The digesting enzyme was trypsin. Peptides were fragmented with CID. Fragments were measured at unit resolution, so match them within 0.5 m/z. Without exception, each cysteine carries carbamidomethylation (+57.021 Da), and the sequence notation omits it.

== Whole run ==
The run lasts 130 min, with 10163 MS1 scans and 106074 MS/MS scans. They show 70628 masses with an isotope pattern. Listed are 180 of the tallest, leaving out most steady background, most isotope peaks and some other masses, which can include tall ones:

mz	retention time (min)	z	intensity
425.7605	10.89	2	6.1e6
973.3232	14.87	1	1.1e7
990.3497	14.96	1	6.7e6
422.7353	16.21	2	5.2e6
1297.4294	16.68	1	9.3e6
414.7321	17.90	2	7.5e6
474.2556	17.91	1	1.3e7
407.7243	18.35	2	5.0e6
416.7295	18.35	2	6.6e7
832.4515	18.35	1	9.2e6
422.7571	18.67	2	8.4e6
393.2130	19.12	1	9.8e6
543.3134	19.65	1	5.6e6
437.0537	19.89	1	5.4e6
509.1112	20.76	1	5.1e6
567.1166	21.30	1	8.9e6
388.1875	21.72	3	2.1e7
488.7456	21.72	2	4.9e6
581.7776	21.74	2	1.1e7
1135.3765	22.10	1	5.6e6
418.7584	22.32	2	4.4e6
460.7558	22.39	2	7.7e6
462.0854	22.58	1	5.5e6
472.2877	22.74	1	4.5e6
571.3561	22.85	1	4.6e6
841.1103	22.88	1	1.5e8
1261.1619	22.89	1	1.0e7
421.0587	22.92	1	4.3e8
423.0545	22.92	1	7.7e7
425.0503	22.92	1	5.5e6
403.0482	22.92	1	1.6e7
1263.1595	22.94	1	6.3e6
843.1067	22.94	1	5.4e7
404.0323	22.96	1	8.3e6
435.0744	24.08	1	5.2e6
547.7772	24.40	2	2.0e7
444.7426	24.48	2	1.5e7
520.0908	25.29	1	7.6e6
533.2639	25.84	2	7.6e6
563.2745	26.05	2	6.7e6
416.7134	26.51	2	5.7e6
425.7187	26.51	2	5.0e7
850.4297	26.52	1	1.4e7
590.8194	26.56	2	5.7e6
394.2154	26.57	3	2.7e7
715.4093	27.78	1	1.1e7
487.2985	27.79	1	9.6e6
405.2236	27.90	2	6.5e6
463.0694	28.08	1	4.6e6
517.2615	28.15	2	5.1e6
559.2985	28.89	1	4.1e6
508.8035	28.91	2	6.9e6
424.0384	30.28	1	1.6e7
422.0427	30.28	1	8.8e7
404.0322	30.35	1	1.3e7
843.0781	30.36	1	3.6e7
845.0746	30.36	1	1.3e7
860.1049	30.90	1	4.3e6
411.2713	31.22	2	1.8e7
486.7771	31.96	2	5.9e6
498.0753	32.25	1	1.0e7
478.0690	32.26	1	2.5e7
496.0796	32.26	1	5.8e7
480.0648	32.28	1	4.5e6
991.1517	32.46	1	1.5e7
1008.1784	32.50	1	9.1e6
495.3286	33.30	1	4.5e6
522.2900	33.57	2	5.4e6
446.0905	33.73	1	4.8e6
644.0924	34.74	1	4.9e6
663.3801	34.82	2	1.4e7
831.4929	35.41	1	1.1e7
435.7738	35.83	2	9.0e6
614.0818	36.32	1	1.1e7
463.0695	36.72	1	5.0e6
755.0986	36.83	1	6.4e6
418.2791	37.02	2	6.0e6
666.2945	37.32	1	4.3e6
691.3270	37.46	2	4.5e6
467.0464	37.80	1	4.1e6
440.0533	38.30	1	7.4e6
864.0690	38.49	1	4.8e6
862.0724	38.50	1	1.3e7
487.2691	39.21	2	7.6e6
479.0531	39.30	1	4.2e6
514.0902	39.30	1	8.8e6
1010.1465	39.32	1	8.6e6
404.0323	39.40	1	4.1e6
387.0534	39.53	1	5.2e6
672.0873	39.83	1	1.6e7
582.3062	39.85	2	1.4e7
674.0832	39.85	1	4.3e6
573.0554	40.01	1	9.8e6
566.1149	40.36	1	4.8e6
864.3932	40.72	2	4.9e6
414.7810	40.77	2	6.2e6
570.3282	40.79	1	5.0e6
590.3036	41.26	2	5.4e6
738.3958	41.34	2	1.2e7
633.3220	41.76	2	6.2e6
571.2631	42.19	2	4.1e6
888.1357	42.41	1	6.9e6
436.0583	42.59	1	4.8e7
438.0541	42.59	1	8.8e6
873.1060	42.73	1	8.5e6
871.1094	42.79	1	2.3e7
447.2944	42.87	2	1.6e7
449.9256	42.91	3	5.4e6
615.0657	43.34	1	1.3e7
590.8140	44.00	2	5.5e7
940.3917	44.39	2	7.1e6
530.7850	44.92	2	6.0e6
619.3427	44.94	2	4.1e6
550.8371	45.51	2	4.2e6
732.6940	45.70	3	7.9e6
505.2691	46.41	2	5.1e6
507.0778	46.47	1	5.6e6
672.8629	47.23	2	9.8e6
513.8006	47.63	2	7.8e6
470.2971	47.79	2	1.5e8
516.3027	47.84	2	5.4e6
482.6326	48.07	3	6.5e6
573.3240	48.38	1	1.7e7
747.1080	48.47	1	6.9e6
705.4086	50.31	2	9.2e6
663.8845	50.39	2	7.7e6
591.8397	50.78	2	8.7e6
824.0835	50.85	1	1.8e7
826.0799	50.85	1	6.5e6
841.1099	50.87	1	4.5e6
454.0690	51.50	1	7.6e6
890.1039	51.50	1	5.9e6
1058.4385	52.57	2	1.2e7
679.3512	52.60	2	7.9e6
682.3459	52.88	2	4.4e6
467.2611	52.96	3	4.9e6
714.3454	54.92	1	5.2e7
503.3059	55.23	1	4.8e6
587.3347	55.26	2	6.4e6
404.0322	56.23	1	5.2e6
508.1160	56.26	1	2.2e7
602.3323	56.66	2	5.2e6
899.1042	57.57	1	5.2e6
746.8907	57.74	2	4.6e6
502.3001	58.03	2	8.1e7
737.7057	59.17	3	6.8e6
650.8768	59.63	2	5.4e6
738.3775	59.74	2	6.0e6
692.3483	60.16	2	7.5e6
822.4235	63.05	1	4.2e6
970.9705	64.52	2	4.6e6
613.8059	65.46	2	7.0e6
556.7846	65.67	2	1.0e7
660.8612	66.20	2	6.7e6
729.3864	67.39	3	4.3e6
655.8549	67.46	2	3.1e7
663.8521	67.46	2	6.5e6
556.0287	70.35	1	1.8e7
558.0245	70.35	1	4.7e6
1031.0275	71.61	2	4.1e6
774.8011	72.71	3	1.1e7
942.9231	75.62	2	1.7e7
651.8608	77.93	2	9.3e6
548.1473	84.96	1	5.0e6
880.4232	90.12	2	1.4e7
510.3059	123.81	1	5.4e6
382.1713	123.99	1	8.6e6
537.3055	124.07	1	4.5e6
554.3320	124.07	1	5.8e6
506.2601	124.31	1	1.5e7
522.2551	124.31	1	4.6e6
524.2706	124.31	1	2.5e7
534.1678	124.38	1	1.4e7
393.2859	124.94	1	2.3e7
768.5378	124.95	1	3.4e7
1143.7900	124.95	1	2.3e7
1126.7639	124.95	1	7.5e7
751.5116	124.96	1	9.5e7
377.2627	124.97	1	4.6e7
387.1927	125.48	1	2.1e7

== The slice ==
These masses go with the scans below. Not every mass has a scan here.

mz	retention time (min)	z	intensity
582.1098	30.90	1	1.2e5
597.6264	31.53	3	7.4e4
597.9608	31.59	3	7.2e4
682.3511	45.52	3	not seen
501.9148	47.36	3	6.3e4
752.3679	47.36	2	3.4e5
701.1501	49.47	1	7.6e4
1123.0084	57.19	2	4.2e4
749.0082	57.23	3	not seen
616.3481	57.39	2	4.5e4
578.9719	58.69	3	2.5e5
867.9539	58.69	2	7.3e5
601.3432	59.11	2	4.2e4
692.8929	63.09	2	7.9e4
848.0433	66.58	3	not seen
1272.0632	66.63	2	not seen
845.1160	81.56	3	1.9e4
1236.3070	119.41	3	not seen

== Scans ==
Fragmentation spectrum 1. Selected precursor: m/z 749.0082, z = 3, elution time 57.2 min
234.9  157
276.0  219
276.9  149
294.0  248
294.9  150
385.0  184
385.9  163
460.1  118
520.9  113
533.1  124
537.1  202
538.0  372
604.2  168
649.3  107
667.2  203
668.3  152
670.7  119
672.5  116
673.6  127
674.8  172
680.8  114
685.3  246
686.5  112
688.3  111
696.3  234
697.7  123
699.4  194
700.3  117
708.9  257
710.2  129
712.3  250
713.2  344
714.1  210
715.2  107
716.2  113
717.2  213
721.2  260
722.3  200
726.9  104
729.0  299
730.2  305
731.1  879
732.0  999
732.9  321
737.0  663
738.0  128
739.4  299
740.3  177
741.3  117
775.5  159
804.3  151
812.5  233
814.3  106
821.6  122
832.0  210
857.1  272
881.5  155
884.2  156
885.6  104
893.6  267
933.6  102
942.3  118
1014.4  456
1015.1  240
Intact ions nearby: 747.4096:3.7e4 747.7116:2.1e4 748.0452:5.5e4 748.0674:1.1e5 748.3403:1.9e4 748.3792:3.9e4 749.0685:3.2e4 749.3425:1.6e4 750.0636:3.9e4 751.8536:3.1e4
Hits:
#1 DASADPDPAAAAADTTSLADAEAK (fairly confident, 90%)
Peak assignments: 460.1 b5; 533.1 y5; 604.2 y6; 670.7 b15^2; 699.4 y7-H2O; 700.3 y7-H2O isotope; 717.2 y7; 804.3 y8; 821.6 b18^2; 857.1 b19^2; 893.6 y19^2; 1014.4 b22^2

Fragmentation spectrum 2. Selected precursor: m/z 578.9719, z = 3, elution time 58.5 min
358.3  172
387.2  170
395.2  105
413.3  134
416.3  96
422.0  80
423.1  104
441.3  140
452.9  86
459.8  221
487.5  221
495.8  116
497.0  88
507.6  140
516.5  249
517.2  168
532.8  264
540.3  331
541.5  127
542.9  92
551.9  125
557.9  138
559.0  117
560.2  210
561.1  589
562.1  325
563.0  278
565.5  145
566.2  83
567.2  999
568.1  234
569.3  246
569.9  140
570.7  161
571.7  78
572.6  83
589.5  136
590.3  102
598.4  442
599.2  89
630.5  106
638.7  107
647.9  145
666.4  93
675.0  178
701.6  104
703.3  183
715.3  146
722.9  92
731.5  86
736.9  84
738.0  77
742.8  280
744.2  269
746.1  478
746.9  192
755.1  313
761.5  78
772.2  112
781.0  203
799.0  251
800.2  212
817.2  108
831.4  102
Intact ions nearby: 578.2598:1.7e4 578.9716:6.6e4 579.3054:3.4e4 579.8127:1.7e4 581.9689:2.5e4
Hits:
#1 LLDVVYNSSNNELVR (confident, 99%)
Peak assignments: 387.2 y3; 416.3 y7^2; 441.3 b4; 452.9 b8^2; 459.8 y8^2; 540.3 b5; 598.4 y10^2; 647.9 y11^2; 675.0 b12^2; 703.3 b6; 731.5 b13^2; 755.1 y13^2; 781.0 b14^2; 831.4 y7

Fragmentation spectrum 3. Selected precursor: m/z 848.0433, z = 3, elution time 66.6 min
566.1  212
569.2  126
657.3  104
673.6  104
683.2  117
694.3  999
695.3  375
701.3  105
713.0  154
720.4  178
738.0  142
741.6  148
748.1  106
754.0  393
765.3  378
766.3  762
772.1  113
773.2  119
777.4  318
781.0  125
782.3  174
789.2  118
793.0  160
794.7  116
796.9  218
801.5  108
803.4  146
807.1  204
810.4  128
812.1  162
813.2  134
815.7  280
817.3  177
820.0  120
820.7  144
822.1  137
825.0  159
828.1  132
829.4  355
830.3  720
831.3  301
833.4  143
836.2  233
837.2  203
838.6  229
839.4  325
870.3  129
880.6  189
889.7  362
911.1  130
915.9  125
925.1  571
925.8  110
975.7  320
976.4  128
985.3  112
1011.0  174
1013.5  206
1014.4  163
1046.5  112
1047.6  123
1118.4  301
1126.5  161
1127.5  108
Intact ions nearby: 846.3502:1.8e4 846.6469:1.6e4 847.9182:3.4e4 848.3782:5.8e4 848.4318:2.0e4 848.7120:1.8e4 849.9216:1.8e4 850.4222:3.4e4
Hits:
#1 VTFDEPNPFASENEEAAPVCYR (fairly confident, 90%)
Peak assignments: 694.3 y5; 695.3 y5 isotope; 713.0 y12^2; 765.3 y6; 789.2 b14^2; 803.4 b7; 822.1 y14^2; 836.2 y7; 870.3 y15^2; 889.7 b16^2; 925.1 b17^2; 975.7 y17^2; 1047.6 b9; 1118.4 b10

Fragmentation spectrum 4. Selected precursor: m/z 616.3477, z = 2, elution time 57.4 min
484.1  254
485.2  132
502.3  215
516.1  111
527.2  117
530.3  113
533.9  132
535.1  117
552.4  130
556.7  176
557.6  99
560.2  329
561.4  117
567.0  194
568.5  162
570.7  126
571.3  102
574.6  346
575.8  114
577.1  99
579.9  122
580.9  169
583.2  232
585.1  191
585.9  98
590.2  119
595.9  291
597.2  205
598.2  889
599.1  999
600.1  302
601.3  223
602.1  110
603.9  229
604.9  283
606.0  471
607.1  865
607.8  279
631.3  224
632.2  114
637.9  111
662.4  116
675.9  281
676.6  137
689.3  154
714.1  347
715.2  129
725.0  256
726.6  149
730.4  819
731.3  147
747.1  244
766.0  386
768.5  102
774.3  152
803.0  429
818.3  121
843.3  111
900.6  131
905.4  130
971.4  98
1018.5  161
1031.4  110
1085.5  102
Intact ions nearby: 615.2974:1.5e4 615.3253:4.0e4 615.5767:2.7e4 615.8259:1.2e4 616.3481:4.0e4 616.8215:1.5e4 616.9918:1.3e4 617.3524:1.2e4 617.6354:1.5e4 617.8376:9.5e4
Hits:
#1 SLTSIVADAVQK (confident, 99%)
Peak assignments: 502.3 b5; 560.2 y5; 561.4 y5 isotope; 601.3 b6; 602.1 b6 isotope; 607.1 precursor-H2O^2; 631.3 y6; 632.2 y6 isotope; 730.4 y7; 731.3 y7 isotope; 1085.5 b11

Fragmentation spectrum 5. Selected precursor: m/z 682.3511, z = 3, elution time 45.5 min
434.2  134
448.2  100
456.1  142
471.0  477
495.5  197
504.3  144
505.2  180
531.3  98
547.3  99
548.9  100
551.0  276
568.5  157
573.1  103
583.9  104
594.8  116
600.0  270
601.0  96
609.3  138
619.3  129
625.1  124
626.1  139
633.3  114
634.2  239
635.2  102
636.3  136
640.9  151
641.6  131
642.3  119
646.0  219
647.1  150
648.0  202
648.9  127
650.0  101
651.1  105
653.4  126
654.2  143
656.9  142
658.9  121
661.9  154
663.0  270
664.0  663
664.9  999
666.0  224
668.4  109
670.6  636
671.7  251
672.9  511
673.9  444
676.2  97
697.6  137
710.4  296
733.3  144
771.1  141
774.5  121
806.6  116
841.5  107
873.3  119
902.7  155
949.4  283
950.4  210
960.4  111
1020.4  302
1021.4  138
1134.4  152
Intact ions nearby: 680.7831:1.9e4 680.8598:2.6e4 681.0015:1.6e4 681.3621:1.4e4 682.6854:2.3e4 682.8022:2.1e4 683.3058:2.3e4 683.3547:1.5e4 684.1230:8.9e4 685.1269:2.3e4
Hits:
#1 QIAKPGDTTIADTVEASAEK (fairly confident, 90%)
Peak assignments: 434.2 y4; 505.2 y5; 548.9 b11^2; 634.2 y6; 635.2 y6 isotope; 656.9 b13^2; 668.4 y13^2; 710.4 b7; 733.3 y7; 771.1 b15^2; 806.6 b16^2; 902.7 y18^2; 949.4 y9; 950.4 y9 isotope; 1020.4 y10; 1021.4 y10 isotope

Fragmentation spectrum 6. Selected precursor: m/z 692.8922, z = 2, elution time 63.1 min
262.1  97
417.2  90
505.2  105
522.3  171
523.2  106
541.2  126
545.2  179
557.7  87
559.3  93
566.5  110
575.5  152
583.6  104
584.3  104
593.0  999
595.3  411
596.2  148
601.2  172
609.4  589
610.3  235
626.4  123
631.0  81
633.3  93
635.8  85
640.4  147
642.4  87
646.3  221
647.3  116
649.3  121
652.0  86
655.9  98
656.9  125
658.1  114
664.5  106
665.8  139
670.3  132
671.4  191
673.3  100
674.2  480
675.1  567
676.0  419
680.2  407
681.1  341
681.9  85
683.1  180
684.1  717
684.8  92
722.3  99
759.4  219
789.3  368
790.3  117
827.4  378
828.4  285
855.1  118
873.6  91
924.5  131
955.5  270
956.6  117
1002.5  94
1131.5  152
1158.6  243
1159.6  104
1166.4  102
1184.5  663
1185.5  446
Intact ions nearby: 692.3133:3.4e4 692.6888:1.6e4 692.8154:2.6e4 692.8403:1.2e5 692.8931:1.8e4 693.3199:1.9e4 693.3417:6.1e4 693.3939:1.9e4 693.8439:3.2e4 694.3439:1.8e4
Hits:
#1 IIDGNLLTQIER (confident, 98%)
Peak assignments: 417.2 y3; 522.3 y9^2; 545.2 y4; 626.4 b6; 646.3 y5; 647.3 y5 isotope; 684.1 precursor-H2O^2; 722.3 b7-NH3; 759.4 y6; 1158.6 y10; 1159.6 y10 isotope

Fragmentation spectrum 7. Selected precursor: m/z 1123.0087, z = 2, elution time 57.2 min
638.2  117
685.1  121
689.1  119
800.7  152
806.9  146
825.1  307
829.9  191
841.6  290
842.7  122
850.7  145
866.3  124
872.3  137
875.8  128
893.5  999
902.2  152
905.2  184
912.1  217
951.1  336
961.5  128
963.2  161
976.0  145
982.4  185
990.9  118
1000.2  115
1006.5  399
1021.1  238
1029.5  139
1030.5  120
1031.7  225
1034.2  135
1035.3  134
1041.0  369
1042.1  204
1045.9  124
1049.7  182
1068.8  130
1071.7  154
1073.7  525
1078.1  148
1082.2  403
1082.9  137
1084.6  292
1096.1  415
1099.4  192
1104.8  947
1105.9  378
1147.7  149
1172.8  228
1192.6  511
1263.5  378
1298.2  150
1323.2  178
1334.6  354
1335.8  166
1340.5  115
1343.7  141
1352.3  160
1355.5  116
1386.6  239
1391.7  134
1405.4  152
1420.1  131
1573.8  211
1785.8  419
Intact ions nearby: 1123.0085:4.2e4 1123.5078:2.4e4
Hits:
#1 DASADPDPAAAAADTTSLADAEAK (fairly confident, 90%)
Peak assignments: 893.5 y19^2; 951.1 y20^2; 982.4 b11; 1006.5 y10; 1192.6 y12; 1263.5 y13; 1334.6 y14; 1340.5 b15; 1573.8 y17; 1785.8 y19

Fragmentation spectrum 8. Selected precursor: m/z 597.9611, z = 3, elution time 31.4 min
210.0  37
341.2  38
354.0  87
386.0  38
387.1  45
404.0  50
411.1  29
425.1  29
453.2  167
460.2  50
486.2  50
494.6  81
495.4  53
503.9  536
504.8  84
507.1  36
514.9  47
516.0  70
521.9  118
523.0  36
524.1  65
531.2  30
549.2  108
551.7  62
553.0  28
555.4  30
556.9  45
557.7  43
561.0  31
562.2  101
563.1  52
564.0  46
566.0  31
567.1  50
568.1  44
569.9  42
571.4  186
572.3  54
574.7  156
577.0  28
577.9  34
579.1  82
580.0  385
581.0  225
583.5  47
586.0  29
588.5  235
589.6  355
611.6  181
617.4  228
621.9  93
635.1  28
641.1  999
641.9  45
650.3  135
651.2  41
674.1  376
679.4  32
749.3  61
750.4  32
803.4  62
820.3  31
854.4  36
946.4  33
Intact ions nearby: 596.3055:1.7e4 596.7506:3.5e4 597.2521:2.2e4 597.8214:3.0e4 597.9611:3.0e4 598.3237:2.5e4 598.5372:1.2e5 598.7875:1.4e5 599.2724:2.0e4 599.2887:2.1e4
Hits:
#1 SKDIEETPAAVTDASEK with an M+1 precursor (fairly confident, 85%)
Peak assignments: 494.6 y10^2; 521.9 b10^2; 531.2 y5-H2O; 549.2 y5; 562.2 b11-H2O^2; 571.4 b11^2; 621.9 b12^2; 650.3 y6; 651.2 y6 isotope; 674.1 y13^2; 679.4 b13^2; 749.3 y7; 750.4 y7 isotope; 803.4 b7; 820.3 y8

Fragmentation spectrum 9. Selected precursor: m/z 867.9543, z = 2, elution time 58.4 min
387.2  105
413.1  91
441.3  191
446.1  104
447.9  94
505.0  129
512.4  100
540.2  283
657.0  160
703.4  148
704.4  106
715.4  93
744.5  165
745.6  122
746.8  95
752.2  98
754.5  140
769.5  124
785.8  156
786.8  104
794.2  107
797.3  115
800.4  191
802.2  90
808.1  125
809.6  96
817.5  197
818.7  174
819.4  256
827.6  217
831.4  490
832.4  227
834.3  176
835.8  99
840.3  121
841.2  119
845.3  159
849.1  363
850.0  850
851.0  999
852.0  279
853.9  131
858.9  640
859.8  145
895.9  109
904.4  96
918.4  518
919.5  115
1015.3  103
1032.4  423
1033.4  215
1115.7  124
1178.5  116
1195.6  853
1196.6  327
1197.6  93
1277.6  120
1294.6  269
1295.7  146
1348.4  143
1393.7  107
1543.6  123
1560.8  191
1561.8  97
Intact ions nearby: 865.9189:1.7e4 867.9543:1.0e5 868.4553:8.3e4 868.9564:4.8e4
Same neutral mass as scan 2, at another charge and at about the same time. Shared peaks include that scan's b4, b5, b6, y3 and y7.
Hits:
#1 LLDVVYNSSNNELVR (confident, 99%)
Peak assignments: 387.2 y3; 441.3 b4; 512.4 a5; 540.2 b5; 703.4 b6; 744.5 y6; 800.4 b7-NH3; 817.5 b7; 831.4 y7; 832.4 y7 isotope; 858.9 precursor-H2O^2; 904.4 b8; 918.4 y8; 919.5 y8 isotope; 1032.4 y9; 1033.4 y9 isotope; 1178.5 y10-NH3; 1195.6 y10; 1196.6 y10 isotope; 1277.6 y11-NH3; 1294.6 y11; 1295.7 y11 isotope; 1393.7 y12; 1560.8 b14; 1561.8 b14 isotope

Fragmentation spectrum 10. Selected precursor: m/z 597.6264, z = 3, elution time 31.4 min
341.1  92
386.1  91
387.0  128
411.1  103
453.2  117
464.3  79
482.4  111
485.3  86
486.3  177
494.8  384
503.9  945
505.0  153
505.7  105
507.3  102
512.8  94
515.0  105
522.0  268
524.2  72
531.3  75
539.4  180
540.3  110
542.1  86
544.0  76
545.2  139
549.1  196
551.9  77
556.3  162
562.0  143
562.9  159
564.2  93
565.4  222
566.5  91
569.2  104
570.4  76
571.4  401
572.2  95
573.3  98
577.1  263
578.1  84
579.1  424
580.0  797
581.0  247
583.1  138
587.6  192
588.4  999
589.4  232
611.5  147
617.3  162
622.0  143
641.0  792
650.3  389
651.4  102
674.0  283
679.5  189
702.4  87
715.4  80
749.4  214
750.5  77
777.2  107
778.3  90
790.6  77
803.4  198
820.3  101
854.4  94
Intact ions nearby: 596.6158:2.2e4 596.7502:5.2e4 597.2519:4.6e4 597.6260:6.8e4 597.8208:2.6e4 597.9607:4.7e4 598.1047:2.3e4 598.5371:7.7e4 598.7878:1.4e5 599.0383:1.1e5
Hits:
#1 SKDIEETPAAVTDASEK (confident, 99%)
Peak assignments: 494.8 y10^2; 522.0 b10^2; 531.3 y5-H2O; 571.4 b11^2; 573.3 b5; 622.0 b12^2; 650.3 y6; 651.4 y6 isotope; 679.5 b13^2; 702.4 b6; 749.4 y7; 750.5 y7 isotope; 803.4 b7; 820.3 y8

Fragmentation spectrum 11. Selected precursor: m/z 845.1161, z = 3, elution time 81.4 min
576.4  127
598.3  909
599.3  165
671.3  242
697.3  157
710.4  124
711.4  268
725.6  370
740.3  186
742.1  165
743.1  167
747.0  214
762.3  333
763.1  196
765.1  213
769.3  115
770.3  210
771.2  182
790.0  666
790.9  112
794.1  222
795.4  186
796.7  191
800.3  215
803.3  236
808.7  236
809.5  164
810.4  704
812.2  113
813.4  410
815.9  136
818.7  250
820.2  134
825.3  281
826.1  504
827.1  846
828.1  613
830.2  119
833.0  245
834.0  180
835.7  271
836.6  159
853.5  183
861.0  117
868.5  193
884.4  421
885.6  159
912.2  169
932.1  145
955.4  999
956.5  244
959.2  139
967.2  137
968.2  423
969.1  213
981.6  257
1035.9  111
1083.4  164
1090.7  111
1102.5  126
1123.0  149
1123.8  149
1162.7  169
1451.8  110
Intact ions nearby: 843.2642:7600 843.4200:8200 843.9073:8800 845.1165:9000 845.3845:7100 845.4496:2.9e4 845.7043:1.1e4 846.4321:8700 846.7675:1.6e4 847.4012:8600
Hits:
#1 [+42.0106]-ADSAAAAAAAAAQPSTVGQAVIPLVNR (fairly confident, 90%)
Peak assignments: 598.3 y5; 599.3 y5 isotope; 671.3 b8; 711.4 y6; 725.6 y14^2 or b17-H2O^2; 790.0 y15^2; 810.4 y7; 813.4 b10; 827.1 b19^2; 853.5 b20-H2O^2; 861.0 y17^2; 884.4 b11; 912.2 b21^2; 932.1 y19^2; 955.4 b12; 956.5 b12 isotope; 1083.4 b13; 1123.0 b25^2

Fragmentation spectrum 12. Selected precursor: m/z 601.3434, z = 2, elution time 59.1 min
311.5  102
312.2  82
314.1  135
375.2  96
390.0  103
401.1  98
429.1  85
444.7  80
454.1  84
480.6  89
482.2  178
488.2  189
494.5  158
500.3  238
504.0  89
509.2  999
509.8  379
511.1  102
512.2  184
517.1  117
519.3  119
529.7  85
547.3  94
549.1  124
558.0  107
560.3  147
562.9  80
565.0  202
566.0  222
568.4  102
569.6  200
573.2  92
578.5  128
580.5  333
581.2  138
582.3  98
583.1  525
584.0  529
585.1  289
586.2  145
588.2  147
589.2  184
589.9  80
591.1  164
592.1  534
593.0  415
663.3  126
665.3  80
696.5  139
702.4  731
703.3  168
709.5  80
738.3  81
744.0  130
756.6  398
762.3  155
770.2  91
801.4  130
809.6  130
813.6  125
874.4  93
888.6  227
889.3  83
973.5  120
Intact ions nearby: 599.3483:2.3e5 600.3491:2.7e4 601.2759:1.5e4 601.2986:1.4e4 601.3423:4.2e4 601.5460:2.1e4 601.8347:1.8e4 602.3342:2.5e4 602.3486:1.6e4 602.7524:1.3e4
Hits:
#1 VDVSVVDLTVR (confident, 99%)
Peak assignments: 314.1 b3; 375.2 y3; 401.1 b4; 444.7 y8^2; 488.2 y4; 494.5 y9^2; 500.3 b5; 592.1 precursor-H2O^2; 696.5 b7-H2O; 702.4 y6; 703.3 y6 isotope; 801.4 y7; 888.6 y8

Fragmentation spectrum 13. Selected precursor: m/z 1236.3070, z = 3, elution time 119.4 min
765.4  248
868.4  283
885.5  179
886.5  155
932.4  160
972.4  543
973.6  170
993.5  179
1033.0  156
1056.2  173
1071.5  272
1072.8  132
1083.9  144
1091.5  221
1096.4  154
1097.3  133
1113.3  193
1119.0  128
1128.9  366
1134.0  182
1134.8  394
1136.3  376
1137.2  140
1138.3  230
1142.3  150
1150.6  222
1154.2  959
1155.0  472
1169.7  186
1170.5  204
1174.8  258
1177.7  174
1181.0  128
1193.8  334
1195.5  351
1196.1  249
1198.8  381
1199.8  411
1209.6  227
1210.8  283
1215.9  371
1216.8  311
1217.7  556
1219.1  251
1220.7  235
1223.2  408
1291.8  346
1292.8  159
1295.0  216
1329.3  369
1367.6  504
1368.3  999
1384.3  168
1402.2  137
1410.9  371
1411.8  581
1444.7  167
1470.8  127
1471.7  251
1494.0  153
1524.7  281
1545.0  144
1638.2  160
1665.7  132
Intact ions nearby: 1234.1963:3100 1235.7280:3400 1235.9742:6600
Hits:
#1 TGSVTIVGAVSPPGGDFSDPVTSATLSIVQVFWGLDK with an M+2 precursor (tentative, 60%)
Peak assignments: 765.4 y6; 885.5 b10; 932.4 y17^2; 972.4 b11; 973.6 b11 isotope; 1091.5 y9; 1198.8 b26-H2O^2; 1291.8 y11; 1292.8 y11 isotope; 1367.6 y26^2; 1410.9 y27^2; 1470.8 b31^2; 1524.7 b17-H2O or y30^2; 1665.7 b34^2

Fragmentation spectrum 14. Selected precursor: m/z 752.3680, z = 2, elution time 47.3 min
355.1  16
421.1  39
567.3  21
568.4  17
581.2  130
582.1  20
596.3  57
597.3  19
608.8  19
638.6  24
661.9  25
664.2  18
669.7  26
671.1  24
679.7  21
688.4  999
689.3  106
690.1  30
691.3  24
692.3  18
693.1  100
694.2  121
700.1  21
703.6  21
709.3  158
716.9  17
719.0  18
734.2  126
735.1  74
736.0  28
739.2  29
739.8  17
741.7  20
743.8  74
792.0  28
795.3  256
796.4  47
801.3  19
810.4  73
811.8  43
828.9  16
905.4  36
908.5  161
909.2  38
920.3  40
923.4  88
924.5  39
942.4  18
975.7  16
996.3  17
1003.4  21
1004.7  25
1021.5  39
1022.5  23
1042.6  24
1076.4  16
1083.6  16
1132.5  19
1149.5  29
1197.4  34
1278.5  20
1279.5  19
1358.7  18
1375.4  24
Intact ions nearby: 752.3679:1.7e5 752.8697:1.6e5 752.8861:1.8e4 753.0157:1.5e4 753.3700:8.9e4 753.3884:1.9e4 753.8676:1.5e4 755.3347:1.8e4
Hits:
#1 GAPEQIITLCNCK (confident, 99%)
Peak assignments: 421.1 y3; 581.2 y4; 582.1 y4 isotope; 596.3 b6; 597.3 b6 isotope; 688.4 y11^2; 694.2 y5; 709.3 b7; 795.3 y6; 796.4 y6 isotope; 810.4 b8; 905.4 b9-H2O; 908.5 y7; 923.4 b9; 924.5 b9 isotope; 1003.4 y8-H2O; 1021.5 y8; 1022.5 y8 isotope; 1149.5 y9; 1197.4 b11

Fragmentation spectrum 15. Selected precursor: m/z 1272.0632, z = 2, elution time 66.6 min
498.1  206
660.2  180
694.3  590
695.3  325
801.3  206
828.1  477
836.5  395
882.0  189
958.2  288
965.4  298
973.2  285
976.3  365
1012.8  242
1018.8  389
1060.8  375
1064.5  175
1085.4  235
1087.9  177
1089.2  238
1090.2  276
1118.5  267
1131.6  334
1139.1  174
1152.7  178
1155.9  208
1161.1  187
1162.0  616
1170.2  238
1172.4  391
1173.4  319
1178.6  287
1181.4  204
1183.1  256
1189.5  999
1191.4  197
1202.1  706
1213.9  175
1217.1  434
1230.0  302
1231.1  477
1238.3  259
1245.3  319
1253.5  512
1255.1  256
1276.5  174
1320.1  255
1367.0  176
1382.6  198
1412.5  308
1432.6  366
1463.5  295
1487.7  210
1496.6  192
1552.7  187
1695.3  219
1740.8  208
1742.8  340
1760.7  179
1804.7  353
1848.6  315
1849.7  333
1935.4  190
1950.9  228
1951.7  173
Hits:
#1 VTFDEPNPFASEN[+0.9840]EEAAPVCYR (tentative, 45%)
#2 VTFDEPNPFASENEEAAPVCYR with an M+1 precursor (doubtful, 30%)
The 1 Da shift has two readings: isotope or deamidation.
Peak assignments under the best match: 498.1 y3; 694.3 y5; 695.3 y5 isotope; 836.5 y7; 965.4 y8; 976.3 y17^2; 1118.5 b10; 1172.4 y20^2; 1191.4 y10-H2O; 1496.6 y13; 1740.8 y15; 1760.7 b16-H2O

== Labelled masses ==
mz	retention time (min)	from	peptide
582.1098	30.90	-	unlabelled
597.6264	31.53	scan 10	SKDIEETPAAVTDASEK
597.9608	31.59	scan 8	SKDIEETPAAVTDASEK with an M+1 precursor
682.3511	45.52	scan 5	QIAKPGDTTIADTVEASAEK
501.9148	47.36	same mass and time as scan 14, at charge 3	GAPEQIITLCNCK
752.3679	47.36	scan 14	GAPEQIITLCNCK
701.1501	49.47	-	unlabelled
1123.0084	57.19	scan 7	DASADPDPAAAAADTTSLADAEAK
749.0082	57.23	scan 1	DASADPDPAAAAADTTSLADAEAK
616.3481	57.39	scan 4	SLTSIVADAVQK
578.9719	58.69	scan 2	LLDVVYNSSNNELVR
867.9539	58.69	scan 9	LLDVVYNSSNNELVR
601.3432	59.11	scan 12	VDVSVVDLTVR
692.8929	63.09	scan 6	IIDGNLLTQIER
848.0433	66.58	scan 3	VTFDEPNPFASENEEAAPVCYR
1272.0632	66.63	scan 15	VTFDEPNPFASEN[+0.9840]EEAAPVCYR (only a guess)
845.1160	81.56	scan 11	[+42.0106]-ADSAAAAAAAAAQPSTVGQAVIPLVNR
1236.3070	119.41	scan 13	TGSVTIVGAVSPPGGDFSDPVTSATLSIVQVFWGLDK with an M+2 precursor (uncertain)